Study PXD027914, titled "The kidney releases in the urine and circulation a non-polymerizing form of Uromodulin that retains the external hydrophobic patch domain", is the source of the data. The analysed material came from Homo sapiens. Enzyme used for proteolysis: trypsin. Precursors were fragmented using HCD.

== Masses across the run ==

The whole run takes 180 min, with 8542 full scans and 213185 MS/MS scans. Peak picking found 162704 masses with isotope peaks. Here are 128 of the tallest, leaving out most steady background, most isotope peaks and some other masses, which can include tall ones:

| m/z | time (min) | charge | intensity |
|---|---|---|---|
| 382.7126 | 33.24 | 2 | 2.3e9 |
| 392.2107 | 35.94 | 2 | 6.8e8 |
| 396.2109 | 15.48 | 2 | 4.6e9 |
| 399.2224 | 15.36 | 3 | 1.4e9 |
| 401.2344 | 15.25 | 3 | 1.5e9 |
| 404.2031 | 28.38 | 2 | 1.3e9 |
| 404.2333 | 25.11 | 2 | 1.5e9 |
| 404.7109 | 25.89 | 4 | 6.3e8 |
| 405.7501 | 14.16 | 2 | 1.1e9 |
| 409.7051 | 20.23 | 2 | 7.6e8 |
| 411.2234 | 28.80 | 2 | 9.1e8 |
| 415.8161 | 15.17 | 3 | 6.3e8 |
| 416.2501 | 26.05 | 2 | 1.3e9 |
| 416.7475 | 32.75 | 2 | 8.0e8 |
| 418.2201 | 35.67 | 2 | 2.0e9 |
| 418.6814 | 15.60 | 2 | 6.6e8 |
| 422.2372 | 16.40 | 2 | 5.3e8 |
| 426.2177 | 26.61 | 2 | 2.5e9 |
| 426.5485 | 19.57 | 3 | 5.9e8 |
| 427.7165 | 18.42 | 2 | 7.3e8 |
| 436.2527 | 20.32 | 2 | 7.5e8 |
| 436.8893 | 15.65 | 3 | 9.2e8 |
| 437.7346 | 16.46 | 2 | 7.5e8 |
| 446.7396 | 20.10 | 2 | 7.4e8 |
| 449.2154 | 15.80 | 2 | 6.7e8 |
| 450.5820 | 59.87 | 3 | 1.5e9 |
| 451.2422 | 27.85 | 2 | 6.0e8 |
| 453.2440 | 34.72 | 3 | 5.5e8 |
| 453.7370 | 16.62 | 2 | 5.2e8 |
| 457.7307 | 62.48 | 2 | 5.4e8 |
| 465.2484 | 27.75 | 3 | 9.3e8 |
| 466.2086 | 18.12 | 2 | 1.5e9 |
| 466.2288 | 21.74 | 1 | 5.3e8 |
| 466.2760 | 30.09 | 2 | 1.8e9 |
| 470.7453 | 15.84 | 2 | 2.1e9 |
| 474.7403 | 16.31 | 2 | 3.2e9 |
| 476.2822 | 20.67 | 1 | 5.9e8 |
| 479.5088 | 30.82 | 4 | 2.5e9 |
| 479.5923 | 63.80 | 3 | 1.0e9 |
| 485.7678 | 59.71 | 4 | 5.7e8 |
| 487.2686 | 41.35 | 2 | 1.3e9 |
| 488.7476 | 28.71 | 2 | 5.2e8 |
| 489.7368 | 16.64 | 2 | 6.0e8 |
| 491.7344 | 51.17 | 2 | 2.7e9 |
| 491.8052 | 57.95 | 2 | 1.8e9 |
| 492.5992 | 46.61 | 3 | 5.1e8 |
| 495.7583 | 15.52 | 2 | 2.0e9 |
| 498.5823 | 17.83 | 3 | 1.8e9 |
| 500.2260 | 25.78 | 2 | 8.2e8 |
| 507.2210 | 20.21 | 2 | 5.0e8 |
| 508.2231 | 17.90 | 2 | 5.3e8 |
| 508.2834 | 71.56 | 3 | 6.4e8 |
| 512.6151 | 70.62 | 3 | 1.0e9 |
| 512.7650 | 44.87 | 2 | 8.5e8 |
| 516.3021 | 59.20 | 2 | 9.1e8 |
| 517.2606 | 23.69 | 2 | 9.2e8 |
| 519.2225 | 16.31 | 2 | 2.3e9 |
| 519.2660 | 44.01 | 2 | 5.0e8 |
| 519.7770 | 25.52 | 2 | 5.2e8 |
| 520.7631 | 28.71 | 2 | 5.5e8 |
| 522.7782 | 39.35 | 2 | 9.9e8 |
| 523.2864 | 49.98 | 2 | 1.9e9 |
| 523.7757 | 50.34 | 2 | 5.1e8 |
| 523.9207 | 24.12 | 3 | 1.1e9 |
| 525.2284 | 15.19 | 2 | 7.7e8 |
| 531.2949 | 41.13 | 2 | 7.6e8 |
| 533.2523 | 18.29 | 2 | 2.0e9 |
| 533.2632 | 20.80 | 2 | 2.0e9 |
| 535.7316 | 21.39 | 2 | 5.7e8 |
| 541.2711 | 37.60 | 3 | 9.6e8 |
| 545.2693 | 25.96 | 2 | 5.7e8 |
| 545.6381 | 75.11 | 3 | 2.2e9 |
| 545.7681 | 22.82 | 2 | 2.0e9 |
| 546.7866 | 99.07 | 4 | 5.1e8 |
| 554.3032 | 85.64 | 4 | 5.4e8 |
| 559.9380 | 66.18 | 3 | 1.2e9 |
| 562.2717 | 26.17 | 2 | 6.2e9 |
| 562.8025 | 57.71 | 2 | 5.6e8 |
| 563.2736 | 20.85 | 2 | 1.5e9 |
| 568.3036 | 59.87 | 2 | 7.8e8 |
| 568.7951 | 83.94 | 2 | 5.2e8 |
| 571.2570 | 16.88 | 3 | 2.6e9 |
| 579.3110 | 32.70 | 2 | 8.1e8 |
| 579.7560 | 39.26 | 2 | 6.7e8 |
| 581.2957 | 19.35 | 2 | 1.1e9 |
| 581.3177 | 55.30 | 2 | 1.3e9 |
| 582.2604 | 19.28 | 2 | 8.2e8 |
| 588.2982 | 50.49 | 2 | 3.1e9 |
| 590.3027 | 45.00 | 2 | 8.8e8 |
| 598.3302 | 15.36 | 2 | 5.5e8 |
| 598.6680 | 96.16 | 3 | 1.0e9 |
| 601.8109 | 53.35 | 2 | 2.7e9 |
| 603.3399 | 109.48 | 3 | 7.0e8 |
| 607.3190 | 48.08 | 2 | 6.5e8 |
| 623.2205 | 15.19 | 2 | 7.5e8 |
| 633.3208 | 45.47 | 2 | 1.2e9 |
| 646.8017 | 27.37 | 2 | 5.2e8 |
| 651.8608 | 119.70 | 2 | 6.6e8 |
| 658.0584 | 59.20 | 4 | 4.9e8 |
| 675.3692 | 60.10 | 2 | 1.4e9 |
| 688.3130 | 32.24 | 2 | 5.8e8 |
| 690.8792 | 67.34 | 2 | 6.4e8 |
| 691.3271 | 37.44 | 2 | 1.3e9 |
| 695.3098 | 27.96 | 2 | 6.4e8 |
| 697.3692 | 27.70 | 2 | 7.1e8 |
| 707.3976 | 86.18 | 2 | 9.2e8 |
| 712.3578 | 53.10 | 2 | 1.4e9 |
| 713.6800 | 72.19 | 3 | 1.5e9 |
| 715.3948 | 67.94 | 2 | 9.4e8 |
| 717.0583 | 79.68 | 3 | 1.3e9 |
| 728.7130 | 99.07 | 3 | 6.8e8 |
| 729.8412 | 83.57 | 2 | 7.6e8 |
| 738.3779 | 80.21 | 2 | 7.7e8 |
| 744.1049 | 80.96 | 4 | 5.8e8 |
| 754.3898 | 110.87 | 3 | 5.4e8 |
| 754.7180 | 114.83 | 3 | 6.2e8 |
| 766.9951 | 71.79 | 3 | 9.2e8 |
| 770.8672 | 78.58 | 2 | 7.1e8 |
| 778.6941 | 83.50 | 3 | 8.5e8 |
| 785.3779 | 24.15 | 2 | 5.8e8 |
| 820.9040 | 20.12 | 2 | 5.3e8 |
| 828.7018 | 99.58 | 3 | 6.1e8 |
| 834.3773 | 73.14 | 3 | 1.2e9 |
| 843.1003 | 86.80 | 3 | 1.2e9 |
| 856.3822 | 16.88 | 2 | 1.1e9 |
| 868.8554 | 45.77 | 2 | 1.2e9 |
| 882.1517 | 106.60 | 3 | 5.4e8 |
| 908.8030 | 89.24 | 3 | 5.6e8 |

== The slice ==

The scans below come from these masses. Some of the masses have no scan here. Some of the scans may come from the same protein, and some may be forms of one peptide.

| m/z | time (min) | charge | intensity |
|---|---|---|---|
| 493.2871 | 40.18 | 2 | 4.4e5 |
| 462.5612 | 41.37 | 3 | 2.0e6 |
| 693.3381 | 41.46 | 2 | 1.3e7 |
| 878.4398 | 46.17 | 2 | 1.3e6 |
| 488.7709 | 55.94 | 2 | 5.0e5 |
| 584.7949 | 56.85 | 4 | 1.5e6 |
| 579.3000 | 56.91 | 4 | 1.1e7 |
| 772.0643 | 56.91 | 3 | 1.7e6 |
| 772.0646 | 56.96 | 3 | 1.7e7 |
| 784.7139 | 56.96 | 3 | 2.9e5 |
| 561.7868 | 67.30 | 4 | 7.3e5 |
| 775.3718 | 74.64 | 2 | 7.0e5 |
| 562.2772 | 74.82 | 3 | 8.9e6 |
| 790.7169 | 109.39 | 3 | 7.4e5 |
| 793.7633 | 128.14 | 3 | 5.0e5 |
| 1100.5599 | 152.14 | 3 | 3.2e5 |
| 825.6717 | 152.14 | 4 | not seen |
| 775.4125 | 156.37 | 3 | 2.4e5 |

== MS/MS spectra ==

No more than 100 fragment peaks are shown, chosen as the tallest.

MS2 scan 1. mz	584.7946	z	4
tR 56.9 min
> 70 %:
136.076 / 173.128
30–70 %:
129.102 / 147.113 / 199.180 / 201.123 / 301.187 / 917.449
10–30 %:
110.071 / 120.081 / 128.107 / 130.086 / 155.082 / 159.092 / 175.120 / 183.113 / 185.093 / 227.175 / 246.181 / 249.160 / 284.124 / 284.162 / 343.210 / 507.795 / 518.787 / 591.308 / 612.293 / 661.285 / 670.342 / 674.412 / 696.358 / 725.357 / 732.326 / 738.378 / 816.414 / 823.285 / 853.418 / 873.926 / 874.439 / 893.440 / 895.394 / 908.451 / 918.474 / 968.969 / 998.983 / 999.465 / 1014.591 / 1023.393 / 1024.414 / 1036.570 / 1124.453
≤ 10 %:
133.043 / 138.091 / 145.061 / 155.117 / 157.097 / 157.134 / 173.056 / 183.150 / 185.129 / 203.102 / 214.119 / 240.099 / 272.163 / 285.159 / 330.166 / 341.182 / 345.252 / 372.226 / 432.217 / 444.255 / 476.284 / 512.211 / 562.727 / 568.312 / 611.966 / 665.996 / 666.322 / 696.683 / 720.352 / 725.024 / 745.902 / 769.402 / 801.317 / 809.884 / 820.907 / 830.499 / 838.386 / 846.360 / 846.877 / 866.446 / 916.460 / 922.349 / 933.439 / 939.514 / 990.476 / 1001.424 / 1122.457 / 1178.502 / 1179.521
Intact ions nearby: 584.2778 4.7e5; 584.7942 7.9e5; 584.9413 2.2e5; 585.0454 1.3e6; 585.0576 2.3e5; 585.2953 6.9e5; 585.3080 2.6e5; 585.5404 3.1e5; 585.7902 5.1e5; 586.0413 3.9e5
Peak identities: -
Ranked matches: no confident match

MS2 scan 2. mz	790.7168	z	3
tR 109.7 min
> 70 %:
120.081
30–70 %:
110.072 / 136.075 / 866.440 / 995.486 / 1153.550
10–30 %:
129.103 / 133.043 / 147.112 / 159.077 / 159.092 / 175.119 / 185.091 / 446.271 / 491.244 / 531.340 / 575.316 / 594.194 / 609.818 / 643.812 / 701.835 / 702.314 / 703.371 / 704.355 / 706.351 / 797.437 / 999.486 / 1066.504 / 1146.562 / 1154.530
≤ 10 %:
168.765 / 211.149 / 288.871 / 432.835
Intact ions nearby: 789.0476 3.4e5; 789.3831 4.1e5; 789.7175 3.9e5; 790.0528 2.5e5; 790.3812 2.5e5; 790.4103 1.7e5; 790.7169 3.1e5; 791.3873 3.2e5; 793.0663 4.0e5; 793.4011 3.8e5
Peak identities: y1 +R at 175.119, y4 +ALS at 446.271, y5 +E at 575.316, y6 +Q at 703.371, y7 +Y at 866.440, y8 +E at 995.486, y9 +A at 1066.504, y10 +S at 1153.550, b6 at 702.314, b9 +PLS at 999.486, b10 +F at 1146.562, b9-H2O 2+ at 491.244, b12-H2O 2+ at 643.812, a2 at 185.091, internal AS at 159.077, immonium F at 120.081, immonium Y at 136.075
Ranked matches:
  DPGERFPLSFASAEYQEALSR [0.99]
From: N-acetylgalactosamine-6-sulfatase (GALNS, P34059)

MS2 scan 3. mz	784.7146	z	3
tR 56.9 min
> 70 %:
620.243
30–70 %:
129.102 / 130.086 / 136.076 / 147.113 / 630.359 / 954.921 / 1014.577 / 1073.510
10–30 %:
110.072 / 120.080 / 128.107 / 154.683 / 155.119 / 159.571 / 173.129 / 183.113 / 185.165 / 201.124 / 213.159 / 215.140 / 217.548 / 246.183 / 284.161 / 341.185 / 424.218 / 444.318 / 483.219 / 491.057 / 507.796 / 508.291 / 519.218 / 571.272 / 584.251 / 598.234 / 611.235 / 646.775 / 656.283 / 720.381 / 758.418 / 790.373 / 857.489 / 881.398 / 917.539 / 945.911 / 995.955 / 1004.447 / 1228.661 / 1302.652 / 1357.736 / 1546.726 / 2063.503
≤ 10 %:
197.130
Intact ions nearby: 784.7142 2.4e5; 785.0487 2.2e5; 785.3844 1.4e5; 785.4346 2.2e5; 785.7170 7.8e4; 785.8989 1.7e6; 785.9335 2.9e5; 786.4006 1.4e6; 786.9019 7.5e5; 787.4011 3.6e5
Peak identities: y1 +K at 147.113, y2 +V at 246.183, y3 2+ +V at 173.129, y4 +V at 444.318, y9 at 917.539, y10 +P at 1014.577, y10 2+ at 507.796, y12 +DV at 1228.661, b2 +VT at 201.124, b10 2+ at 519.218, b12 2+ +SD at 620.243, b19 2+ at 954.921, b20 2+ +V at 1004.447, y1-H2O at 129.102, y1-NH3 at 130.086, b2-H2O at 183.113, b3-H2O at 284.161, b12-H2O 2+ at 611.235, b18-H2O 2+ at 881.398, b19-H2O 2+ at 945.911, internal VP at 197.130, internal VPSG at 341.185, internal PSGVTE at 571.272, immonium H at 110.072
Ranked matches:
  VTTVASHTSDSDVPSGVTEVVVK and a potassium ion in place of a proton (+37.956 Da), position not fixed by the fragments [0.40]
  other [0.60]
From: Clusterin (CLU, P10909), if the peptide is right

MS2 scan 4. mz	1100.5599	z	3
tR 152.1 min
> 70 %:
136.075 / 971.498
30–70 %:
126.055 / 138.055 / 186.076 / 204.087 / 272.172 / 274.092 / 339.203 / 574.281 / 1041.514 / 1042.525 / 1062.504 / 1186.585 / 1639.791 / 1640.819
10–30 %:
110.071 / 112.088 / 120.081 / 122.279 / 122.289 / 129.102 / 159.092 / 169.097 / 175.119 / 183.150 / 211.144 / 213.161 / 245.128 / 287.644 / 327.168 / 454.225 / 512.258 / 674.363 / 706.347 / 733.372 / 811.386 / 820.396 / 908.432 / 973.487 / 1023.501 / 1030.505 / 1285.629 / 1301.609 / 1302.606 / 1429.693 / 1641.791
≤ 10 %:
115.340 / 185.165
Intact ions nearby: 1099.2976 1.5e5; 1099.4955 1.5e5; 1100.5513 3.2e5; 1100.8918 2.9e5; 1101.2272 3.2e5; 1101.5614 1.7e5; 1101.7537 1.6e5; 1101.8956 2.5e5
Peak identities: y1 +R at 175.119, y2 +P at 272.172, y8 at 971.498, y9 +A at 1042.525, y11 +GS at 1186.585, y12 +N[+0.9840] at 1301.609, y13 +Q at 1429.693, y15 +PL at 1639.791, y15 2+ at 820.396, b2 +VL at 213.161, b10 at 1041.514, b12 +PF at 1285.629, y13-H2O 2+ at 706.347, b10-H2O at 1023.501, a2 at 185.165, internal AP at 169.097, internal PL-CO at 183.150, internal PL at 211.144, internal PF at 245.128, internal PLQ at 339.203, internal PLQN[+0.9840] at 454.225, immonium R-NH3 at 112.088, immonium F at 120.081, immonium Y at 136.075, y12 isotope at 1302.606
Ranked matches:
  VLVLDANDNSPFVLYPLQN[+0.9840]GSAPC[+57.0215]TELVPR [0.90]
From: Protocadherin beta-3 (PCDHB3, Q9Y5E6) (or a close relative)

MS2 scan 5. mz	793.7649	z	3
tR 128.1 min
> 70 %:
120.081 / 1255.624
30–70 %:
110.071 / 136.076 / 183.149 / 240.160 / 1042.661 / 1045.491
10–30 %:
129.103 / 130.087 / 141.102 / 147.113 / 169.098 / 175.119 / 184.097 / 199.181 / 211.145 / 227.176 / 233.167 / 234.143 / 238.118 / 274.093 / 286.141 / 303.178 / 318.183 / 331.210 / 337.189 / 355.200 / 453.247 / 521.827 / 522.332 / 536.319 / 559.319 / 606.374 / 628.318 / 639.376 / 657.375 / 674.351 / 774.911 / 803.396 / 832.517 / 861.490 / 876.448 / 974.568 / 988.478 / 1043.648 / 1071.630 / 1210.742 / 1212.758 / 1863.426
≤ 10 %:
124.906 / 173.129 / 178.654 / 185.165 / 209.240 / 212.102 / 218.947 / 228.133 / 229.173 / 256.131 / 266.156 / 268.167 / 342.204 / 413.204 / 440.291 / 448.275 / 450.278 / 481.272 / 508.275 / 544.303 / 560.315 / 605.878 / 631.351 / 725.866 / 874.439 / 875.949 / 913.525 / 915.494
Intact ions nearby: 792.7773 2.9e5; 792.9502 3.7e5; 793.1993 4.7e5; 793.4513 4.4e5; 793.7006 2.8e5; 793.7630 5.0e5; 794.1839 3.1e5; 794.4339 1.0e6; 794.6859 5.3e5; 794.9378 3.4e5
Peak identities: y1 +R at 175.119, y3 +VG at 331.210, y5 +LD at 559.319, y6 +D at 674.351, y7 +E at 803.396, y8 +A at 874.439, y9 +N at 988.478, y10 +G at 1045.491, y12 +PL at 1255.624, y12 2+ at 628.318, b2 +IL at 227.176, b5 +EST at 544.303, b6 +L at 657.375, b6-H2O at 639.376, a2 at 199.181, internal PGT-H2O at 238.118, internal PGT at 256.131, internal LPG at 268.167, internal PGTV at 355.200, internal PLGNA at 453.247
Ranked matches:
  ILESTLPGTVIPLGNAEDLDVGR [0.99]
From: Protocadherin beta-3 (PCDHB3, Q9Y5E6)

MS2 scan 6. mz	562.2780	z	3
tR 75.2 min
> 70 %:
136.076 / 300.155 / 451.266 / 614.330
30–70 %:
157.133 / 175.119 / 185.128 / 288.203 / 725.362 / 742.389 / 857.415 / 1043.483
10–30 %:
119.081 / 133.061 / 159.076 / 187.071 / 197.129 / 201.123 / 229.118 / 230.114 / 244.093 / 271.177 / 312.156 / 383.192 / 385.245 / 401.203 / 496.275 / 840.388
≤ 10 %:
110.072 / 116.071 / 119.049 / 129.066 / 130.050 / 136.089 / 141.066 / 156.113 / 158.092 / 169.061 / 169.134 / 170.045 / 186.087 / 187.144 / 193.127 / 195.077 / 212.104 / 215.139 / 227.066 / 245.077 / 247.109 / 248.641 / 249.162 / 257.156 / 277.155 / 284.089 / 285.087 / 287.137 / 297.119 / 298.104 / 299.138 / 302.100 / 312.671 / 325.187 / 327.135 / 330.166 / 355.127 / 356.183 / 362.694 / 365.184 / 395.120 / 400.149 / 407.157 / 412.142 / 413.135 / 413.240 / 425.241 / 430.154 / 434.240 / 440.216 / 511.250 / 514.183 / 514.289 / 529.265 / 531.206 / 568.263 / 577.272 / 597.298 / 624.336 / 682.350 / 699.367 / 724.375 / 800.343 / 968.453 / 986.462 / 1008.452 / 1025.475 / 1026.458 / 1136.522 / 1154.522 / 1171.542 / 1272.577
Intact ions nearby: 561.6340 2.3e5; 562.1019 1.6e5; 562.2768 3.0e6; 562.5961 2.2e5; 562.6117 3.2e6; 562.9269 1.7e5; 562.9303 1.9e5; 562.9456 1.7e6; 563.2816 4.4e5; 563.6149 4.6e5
Peak identities: y1 +R at 175.119, y2 +L at 288.203, y3 +Y at 451.266, y4 +Y at 614.330, y5 +Q at 742.389, y6 +D at 857.415, y7 +E at 986.462, y8 +G at 1043.483, y9 +Q at 1171.542, y10 +T at 1272.577, b2 +LA at 185.128, b3 +N[+0.9840] at 300.155, b4 +L at 413.240, b5 +T at 514.289, b7 +QG at 699.367, y1-NH3 at 158.092, y2-NH3 at 271.177, y3-NH3 at 434.240, y4-NH3 at 597.298, y5-NH3 at 725.362, y6-NH3 at 840.388, y7-H2O at 968.453, y8-H2O at 1025.475, y8-NH3 at 1026.458, y9-NH3 at 1154.522, y9-H2O 2+ at 577.272, b5-H2O at 496.275, b6-H2O at 624.336, a2 at 157.133, a4 at 385.245, internal AN[+0.9840]-CO at 159.076, internal QG at 186.087, internal AN[+0.9840] at 187.071, internal LT-CO at 187.144, internal LT-H2O at 197.129, internal N[+0.9840]L-CO at 201.123, internal TQ-H2O at 212.104, internal LT at 215.139, internal ED-H2O at 227.066, internal N[+0.9840]L at 229.118, internal TQ at 230.114, internal DQ at 244.093, internal ED at 245.077, internal YL-CO at 249.162, internal YL at 277.155, internal GED-H2O at 284.089, internal TQG at 287.137, internal YY-CO at 299.138, internal GED at 302.100, internal N[+0.9840]LT-H2O at 312.156, internal YY at 327.135, internal N[+0.9840]LT at 330.166, internal AN[+0.9840]LT at 401.203, internal DQY at 407.157, internal QGED at 430.154, internal YYL at 440.216, immonium Y at 136.076
Ranked matches:
  LAN[+0.9840]LTQGEDQYYLR [0.99]
From: Clusterin (CLU, P10909)

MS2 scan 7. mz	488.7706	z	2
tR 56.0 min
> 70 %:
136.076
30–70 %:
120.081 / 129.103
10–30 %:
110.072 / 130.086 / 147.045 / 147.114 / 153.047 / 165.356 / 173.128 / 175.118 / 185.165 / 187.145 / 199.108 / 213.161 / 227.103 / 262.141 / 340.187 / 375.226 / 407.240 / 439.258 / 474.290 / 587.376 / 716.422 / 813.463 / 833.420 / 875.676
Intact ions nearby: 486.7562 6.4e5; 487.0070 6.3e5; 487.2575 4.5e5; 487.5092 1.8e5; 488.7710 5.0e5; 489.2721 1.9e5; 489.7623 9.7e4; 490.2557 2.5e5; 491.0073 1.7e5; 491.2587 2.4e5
Peak identities: y1 +K at 147.114, y2 +D at 262.141, y3 +L at 375.226, y4 +V at 474.290, y5 +L at 587.376, y6 +E at 716.422, y7 +P at 813.463, y7 2+ at 407.240, y1-H2O at 129.103, y1-NH3 at 130.086, internal LV-CO at 185.165, internal PE-CO at 199.108, internal LV at 213.161, internal PE at 227.103, internal PEL at 340.187, internal PELV at 439.258, immonium Y at 136.076
Ranked matches:
  YPELVLDK [0.99]
From: Protocadherin beta-3 (PCDHB3, Q9Y5E6) (or a close relative)

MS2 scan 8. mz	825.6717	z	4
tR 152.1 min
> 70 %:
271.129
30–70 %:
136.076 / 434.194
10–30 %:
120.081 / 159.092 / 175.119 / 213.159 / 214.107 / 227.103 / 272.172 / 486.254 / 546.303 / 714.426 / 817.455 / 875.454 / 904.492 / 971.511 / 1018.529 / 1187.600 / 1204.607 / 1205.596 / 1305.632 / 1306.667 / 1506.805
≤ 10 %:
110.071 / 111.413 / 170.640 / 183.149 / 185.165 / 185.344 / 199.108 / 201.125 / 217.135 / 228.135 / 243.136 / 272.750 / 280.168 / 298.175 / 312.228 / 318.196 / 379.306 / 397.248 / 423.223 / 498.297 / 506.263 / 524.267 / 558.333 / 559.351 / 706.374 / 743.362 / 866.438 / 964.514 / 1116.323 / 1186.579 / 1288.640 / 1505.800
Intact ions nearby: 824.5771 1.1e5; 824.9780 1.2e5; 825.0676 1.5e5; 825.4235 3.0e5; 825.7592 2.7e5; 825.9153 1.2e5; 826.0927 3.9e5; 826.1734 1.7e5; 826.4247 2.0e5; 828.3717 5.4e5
Peak identities: y1 +R at 175.119, y2 +P at 272.172, y6 at 714.426, y8 +PC[+57.0215] at 971.511, y8 2+ at 486.254, y11 +GSA at 1186.579, b2 +VL at 213.159, b3 +V at 312.228, a2 at 185.165, immonium F at 120.081, immonium Y at 136.076
Ranked matches:
  VLVLDANDNSPFVLYPLQN[+0.9840]GSAPC[+57.0215]TELVPR [0.40]
  VLVLDANDN[+0.9840]SPFVLYPLQNGSAPC[+57.0215]TELVPR [0.10]
  VLVLDAN[+0.9840]DNSPFVLYPLQNGSAPC[+57.0215]TELVPR [0.10]
  other [0.40]
From: Protocadherin beta-3 (PCDHB3, Q9Y5E6) (or a close relative), if the peptide is right

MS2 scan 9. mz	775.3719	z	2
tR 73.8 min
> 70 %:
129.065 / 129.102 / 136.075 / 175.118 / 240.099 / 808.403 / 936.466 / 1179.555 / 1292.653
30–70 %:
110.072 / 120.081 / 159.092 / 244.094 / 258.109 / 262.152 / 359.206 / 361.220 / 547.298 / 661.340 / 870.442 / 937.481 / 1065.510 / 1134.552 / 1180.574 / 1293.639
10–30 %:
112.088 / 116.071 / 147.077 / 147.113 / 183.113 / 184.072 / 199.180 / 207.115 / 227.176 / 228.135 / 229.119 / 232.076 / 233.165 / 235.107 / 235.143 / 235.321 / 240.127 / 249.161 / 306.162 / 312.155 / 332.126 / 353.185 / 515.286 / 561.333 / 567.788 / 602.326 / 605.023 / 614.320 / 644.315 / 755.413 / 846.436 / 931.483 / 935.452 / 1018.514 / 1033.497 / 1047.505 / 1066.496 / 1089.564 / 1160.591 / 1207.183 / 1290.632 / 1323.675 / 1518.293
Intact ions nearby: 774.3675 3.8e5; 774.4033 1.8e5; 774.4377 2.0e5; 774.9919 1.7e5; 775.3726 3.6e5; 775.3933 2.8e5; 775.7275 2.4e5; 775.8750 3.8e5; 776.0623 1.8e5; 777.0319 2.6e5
Peak identities: y1 +R at 175.118, y2 +S at 262.152, y3 +V at 361.220, y4 +W at 547.298, y5 +N at 661.340, y6 +F at 808.403, y7 +Q at 936.466, y8 +E at 1065.510, y9 +N at 1179.555, y10 +L at 1292.653, b2 +EQ at 258.109, y5-NH3 at 644.315, y8-H2O at 1047.505, b2-H2O at 240.099, b3-H2O at 353.185, internal LN at 228.135, internal NE at 244.094, immonium R-NH3 at 112.088, immonium F at 120.081, immonium W at 159.092
Ranked matches:
  EQLNEQFNWVSR [0.99]
From: Clusterin (CLU, P10909)

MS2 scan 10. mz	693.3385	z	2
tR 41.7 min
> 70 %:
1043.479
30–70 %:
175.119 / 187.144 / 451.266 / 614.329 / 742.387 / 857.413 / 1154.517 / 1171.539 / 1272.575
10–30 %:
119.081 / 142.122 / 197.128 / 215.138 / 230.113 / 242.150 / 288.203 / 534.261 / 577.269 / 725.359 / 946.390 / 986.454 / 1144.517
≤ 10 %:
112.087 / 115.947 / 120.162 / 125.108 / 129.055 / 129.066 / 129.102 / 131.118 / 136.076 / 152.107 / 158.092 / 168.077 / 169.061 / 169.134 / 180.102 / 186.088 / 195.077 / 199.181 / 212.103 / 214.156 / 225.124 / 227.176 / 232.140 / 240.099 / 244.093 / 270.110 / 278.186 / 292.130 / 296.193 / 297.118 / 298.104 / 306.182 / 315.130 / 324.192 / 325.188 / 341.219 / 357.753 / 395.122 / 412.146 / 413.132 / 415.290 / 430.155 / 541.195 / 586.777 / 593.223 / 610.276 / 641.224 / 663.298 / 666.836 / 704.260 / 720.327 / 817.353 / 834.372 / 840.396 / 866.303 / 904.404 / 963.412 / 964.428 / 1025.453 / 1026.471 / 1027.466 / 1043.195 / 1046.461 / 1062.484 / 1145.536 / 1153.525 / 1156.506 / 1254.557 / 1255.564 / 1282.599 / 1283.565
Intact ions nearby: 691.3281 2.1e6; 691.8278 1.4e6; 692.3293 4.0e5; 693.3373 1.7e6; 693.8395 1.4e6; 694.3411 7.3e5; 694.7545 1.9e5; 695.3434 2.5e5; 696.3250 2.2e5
Compared with scan 6, the neutral mass is about 299.15 Da lighter. Shared peaks include scan 6's y3, y4, y5, y6, y7, y8, y9 and y10. Shifted by that mass: scan 6's b5 to 215.138 (b2 here).
Peak identities: y1 +R at 175.119, y2 +L at 288.203, y3 +Y at 451.266, y4 +Y at 614.329, y5 +Q at 742.387, y6 +D at 857.413, y7 +E at 986.454, y8 +G at 1043.479, y9 +Q at 1171.539, y10 +T at 1272.575, b2 +LT at 215.138, y1-NH3 at 158.092, y5-NH3 at 725.359, y6-NH3 at 840.396, y9-H2O at 1153.525, y9-NH3 at 1154.517, y9-H2O 2+ at 577.269, y10-NH3 at 1255.564, b2-H2O at 197.128, b3-H2O at 325.188, a2 at 187.144, internal QG at 186.088, internal TQ-H2O at 212.103, internal TQ at 230.113, internal DQ at 244.093, internal QY at 292.130, internal QGE-H2O at 297.118, internal QGE at 315.130, internal QGED at 430.155, immonium R-NH3 at 112.087, immonium Y at 136.076
Ranked matches:
  LTQGEDQYYLR [0.99]
From: Clusterin (CLU, P10909)

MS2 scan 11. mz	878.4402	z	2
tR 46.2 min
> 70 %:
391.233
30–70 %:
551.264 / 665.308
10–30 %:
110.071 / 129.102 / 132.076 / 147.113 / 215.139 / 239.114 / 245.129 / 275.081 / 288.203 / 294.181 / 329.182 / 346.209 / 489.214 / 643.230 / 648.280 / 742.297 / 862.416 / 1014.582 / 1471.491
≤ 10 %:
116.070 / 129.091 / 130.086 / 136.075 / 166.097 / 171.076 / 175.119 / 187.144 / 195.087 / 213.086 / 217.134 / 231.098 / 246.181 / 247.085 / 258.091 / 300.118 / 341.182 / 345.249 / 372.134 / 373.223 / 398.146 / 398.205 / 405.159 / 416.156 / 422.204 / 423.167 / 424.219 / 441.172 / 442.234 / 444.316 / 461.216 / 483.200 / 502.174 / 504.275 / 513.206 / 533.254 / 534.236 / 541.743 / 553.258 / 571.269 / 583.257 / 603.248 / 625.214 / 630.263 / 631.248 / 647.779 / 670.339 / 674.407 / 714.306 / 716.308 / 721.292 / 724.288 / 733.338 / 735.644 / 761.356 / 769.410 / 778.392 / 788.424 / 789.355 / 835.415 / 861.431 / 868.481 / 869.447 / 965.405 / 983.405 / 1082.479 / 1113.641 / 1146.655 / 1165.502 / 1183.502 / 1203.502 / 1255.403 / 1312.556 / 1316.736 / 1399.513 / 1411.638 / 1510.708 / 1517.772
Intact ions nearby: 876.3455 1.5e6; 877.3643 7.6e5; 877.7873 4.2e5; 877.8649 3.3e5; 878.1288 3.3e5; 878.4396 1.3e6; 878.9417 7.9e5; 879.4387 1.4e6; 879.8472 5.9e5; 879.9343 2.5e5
Peak identities: y1 +K at 147.113, y2 +V at 246.181, y3 +V at 345.249, y4 +V at 444.316, y6 +TE at 674.407, y10 at 1014.582, y11 +V at 1113.641, y15 at 1517.772, b2 +HT at 239.114, b4 +SD at 441.172, b6 +SD at 643.230, b7 +V at 742.297, b10 +PSG at 983.405, b11 +V at 1082.479, b11 2+ at 541.743, b13 +TE at 1312.556, b14 +V at 1411.638, b15 +V at 1510.708, y1-H2O at 129.102, y1-NH3 at 130.086, b4-H2O at 423.167, b6-H2O at 625.214, b7-H2O at 724.288, b10-H2O at 965.405, b10-H2O 2+ at 483.200, b12-H2O at 1165.502, b12-H2O 2+ at 583.257, b13-H2O 2+ at 647.779, a7 at 714.306, precursor-H2O 2+ at 869.447, internal VPSG at 341.182, internal PSGVTE at 571.269, immonium H at 110.071
Ranked matches:
  HTSDSDVPSGVTEVVVK [0.99]
From: Clusterin (CLU, P10909)

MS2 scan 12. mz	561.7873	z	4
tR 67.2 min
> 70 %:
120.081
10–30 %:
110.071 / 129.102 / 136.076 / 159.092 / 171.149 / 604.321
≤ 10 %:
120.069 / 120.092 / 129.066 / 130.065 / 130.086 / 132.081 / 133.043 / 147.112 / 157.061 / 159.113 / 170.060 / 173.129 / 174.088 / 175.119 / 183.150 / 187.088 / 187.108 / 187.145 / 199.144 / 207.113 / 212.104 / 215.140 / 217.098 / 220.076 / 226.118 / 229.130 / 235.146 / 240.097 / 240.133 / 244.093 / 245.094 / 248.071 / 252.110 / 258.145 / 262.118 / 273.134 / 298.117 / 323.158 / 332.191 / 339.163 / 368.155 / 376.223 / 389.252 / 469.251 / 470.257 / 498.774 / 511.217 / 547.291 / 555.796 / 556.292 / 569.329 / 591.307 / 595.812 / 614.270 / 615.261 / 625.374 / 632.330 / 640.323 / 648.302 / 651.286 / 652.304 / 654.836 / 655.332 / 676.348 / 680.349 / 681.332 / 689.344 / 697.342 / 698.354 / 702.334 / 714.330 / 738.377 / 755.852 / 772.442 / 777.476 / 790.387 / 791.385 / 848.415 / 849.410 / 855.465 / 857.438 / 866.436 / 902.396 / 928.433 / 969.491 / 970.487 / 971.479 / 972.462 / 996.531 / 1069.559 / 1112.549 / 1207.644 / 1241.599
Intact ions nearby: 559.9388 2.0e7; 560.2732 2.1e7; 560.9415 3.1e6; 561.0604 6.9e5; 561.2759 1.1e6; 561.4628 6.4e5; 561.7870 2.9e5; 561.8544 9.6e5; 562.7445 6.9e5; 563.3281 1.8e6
Peak identities: y1 +R at 175.119, y3 +LT at 389.252, y5 +HV at 625.374, y6 +F at 772.442, y8 +SH at 996.531, y8 2+ at 498.774, y9 2+ +N at 555.796, y10 +P at 1207.644, y10 2+ at 604.321, y11 2+ +T at 654.836, y9-NH3 2+ at 547.291, y10-NH3 2+ at 595.812, a2 at 174.088, immonium H at 110.071, immonium F at 120.081, immonium Y at 136.076, y11 2+ isotope at 655.332
Ranked matches:
  NSLQN[+0.9840]YTITPNSHFHVLTR selected as M+1 [0.30]
  N[+0.9840]SLQNYTITPNSHFHVLTR selected as M+1 [0.25]
  NSLQ[+0.9840]NYTITPNSHFHVLTR selected as M+1 [0.05]
  other [0.40]
From: Protocadherin beta-3 (PCDHB3, Q9Y5E6), if the peptide is right

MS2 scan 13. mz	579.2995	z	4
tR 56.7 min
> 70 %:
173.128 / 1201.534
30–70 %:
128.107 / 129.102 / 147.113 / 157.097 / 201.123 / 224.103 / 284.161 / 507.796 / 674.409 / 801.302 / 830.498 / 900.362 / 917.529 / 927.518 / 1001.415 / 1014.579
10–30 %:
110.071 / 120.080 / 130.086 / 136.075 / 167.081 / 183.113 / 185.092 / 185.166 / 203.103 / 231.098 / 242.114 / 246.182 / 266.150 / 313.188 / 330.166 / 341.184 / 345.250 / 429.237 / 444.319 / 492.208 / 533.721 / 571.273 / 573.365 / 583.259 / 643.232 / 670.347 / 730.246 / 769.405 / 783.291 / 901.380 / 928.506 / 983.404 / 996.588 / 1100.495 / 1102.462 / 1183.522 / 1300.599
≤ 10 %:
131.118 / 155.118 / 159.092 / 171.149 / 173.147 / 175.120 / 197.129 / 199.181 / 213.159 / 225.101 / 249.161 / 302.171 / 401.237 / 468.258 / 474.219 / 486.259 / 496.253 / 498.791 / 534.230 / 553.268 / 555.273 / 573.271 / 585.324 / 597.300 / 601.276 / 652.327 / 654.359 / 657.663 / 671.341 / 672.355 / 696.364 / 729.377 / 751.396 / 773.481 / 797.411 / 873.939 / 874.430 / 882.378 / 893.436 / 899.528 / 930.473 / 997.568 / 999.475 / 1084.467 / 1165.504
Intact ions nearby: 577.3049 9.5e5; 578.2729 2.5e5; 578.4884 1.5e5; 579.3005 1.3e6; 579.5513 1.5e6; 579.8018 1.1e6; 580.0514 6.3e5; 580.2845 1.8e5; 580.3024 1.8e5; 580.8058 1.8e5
Relative to scan 11, the neutral mass is about 558.30 Da heavier. Recurring here: that scan's y1, y2, y3, y4, y6 and y10. Shifted by that mass: scan 11's b2 to 797.411 (b8 here), b4 to 999.475 (b10 here), b6 to 1201.534 (b12 here), b7 to 1300.599 (b13 here).
Peak identities: y1 +K at 147.113, y2 +V at 246.182, y3 +V at 345.250, y3 2+ at 173.128, y4 +V at 444.319, y5 +E at 573.365, y6 +T at 674.409, y7 +V at 773.481, y8 +G at 830.498, y9 +S at 917.529, y10 +P at 1014.579, y10 2+ at 507.796, b2 +VT at 201.123, b3 +T at 302.171, b4 +V at 401.237, b7 +ASH at 696.364, b8 +T at 797.411, b10 +SD at 999.475, b12 +SD at 1201.534, b12 2+ at 601.276, b13 +V at 1300.599, y1-H2O at 129.102, y1-NH3 at 130.086, y9-H2O at 899.528, y10-H2O 2+ at 498.791, b2-H2O at 183.113, b3-H2O at 284.161, b12-H2O at 1183.522, internal GV at 157.097, internal PS-H2O at 167.081, internal PS at 185.092, internal VP at 197.129, internal TT at 203.103, internal PSG-H2O at 224.103, internal TE at 231.098, internal PSG at 242.114, internal VTE at 330.166, internal VPSG at 341.184, internal VTEV at 429.237, internal PSGVTE at 571.273, immonium H at 110.071
Ranked matches:
  VTTVASHTSDSDVPSGVTEVVVK [0.99]
From: Clusterin (CLU, P10909)

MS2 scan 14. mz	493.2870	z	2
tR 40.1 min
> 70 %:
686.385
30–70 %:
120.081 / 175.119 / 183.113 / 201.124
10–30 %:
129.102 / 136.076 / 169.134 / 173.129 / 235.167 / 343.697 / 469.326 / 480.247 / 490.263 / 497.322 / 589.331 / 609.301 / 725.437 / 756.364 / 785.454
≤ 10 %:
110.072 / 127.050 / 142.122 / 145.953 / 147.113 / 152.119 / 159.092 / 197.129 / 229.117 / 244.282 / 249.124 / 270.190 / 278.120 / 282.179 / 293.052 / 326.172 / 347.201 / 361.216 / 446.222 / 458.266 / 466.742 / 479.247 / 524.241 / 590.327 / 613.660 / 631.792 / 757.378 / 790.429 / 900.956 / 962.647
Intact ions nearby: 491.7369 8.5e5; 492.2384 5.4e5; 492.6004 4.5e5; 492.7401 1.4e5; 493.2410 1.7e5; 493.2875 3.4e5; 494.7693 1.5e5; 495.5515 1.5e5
Peak identities: y1 +R at 175.119, y3 +VS at 361.216, y4 +E at 490.263, y5 +V at 589.331, y6 +P at 686.385, y6 2+ at 343.697, y7 +V at 785.454, b2 +VT at 201.124, b2-H2O at 183.113, b3-H2O at 282.179, a2 at 173.129, internal VP-CO at 169.134, internal VP at 197.129, internal VE at 229.117, internal PVE at 326.172
Ranked matches:
  VTVPVEVSR [0.99]
From: Clusterin (CLU, P10909)

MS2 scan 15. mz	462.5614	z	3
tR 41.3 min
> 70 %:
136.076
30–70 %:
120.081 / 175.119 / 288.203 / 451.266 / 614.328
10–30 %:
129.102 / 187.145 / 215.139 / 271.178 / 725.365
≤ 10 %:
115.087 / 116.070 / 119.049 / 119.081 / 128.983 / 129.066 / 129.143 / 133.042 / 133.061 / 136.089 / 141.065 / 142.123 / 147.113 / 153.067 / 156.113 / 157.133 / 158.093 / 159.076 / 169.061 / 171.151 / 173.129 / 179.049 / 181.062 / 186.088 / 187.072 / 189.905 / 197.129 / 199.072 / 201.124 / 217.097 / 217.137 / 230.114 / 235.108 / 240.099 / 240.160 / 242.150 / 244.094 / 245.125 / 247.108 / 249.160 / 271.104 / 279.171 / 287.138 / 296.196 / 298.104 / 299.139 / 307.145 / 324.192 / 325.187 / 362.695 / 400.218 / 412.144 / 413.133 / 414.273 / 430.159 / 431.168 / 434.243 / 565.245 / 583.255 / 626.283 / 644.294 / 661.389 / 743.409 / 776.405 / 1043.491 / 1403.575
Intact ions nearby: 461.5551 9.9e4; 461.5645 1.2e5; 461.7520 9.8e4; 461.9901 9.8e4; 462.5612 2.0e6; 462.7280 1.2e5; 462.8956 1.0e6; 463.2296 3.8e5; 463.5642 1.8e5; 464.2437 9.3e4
The same neutral mass as scan 10, at another charge and at about the same time. Recurring here: that scan's b2, y1, y2, y3 and y4.
Peak identities: y1 +R at 175.119, y2 +L at 288.203, y3 +Y at 451.266, y4 +Y at 614.328, b2 +LT at 215.139, b4 +QG at 400.218, b6 +ED at 644.294, y1-NH3 at 158.093, y2-NH3 at 271.178, y3-NH3 at 434.243, y5-NH3 at 725.365, b2-H2O at 197.129, b3-H2O at 325.187, b6-H2O at 626.283, a2 at 187.145, internal GE-CO at 159.076, internal GE-H2O at 169.061, internal QG at 186.088, internal GE at 187.072, internal TQ at 230.114, internal DQ at 244.094, internal QGED at 430.159, immonium Y at 136.076
Ranked matches:
  LTQGEDQYYLR [0.99]
From: Clusterin (CLU, P10909)

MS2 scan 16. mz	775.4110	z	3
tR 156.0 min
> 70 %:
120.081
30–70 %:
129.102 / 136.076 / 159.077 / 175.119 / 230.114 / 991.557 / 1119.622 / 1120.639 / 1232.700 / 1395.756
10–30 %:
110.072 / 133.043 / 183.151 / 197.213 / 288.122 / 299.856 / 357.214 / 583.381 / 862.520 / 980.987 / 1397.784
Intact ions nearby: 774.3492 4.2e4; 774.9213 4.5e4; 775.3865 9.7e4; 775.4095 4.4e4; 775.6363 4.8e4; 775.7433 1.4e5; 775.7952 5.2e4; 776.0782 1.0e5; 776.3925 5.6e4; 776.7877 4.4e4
Peak identities: y1 +R at 175.119, y7 at 862.520, y8 +E at 991.557, y9 +Q at 1119.622, y10 +L at 1232.700, y11 +Y at 1395.756, b2 +TG at 159.077, b3 +E at 288.122, internal TQ at 230.114, immonium F at 120.081, immonium Y at 136.076
Ranked matches:
  TGEAN[+0.9840]LTQIYLQEALDFIKR [0.70]
  TGEANLTQ[+0.9840]IYLQEALDFIKR [0.15]
  TGEANLTQIYLQEALDFIKR selected as M+1 [0.10]
From: N-acetylgalactosamine-6-sulfatase (GALNS, P34059)

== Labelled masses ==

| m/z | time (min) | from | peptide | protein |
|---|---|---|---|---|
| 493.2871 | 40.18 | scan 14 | VTVPVEVSR | CLU |
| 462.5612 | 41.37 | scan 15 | LTQGEDQYYLR | CLU |
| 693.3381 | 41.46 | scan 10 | LTQGEDQYYLR | CLU |
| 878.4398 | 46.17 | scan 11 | HTSDSDVPSGVTEVVVK | CLU |
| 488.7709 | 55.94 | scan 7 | YPELVLDK | PCDHB3 (or a close relative) |
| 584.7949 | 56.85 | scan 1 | unknown | - |
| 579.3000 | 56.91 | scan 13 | VTTVASHTSDSDVPSGVTEVVVK | CLU |
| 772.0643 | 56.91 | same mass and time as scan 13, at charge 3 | VTTVASHTSDSDVPSGVTEVVVK | CLU |
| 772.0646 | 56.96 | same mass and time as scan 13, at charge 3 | VTTVASHTSDSDVPSGVTEVVVK | CLU |
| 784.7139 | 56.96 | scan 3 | VTTVASHTSDSDVPSGVTEVVVK and a potassium ion in place of a proton (+37.956 Da), position not fixed by the fragments (only a guess) | CLU, if the peptide is right |
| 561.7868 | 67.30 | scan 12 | NSLQN[+0.9840]YTITPNSHFHVLTR selected as M+1 (only a guess) | PCDHB3, if the peptide is right |
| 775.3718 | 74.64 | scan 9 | EQLNEQFNWVSR | CLU |
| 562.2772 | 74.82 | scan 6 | LAN[+0.9840]LTQGEDQYYLR | CLU |
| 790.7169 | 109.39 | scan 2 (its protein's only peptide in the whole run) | DPGERFPLSFASAEYQEALSR | GALNS (rests on one peptide) |
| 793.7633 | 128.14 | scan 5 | ILESTLPGTVIPLGNAEDLDVGR | PCDHB3 |
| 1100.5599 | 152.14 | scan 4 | VLVLDANDNSPFVLYPLQN[+0.9840]GSAPC[+57.0215]TELVPR | PCDHB3 (or a close relative) |
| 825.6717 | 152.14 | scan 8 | VLVLDANDNSPFVLYPLQN[+0.9840]GSAPC[+57.0215]TELVPR (only a guess) | PCDHB3 (or a close relative), if the peptide is right |
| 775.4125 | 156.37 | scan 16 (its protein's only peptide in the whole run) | TGEAN[+0.9840]LTQIYLQEALDFIKR (uncertain) | GALNS (rests on one peptide) |

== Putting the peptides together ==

- Scans 2 and 16: 2 peptides of N-acetylgalactosamine-6-sulfatase (GALNS, P34059). These scans cover residues 200-219 and 447-467 of its 522 residues.
- Scans 4, 5 and 7: 3 peptides of Protocadherin beta-3 (PCDHB3, Q9Y5E6). These scans cover residues 142-164, 191-198 and 549-578 of its 796 residues. 2 of the peptides could also come from a close relative. Scans 8 and 12 may belong here too.
- Scans 6, 9, 10, 11, 13, 14 and 15: 6 peptides of Clusterin (CLU, P10909). These scans cover residues 360-408 and 417-425 of its 449 residues. Scan 3 may belong here too.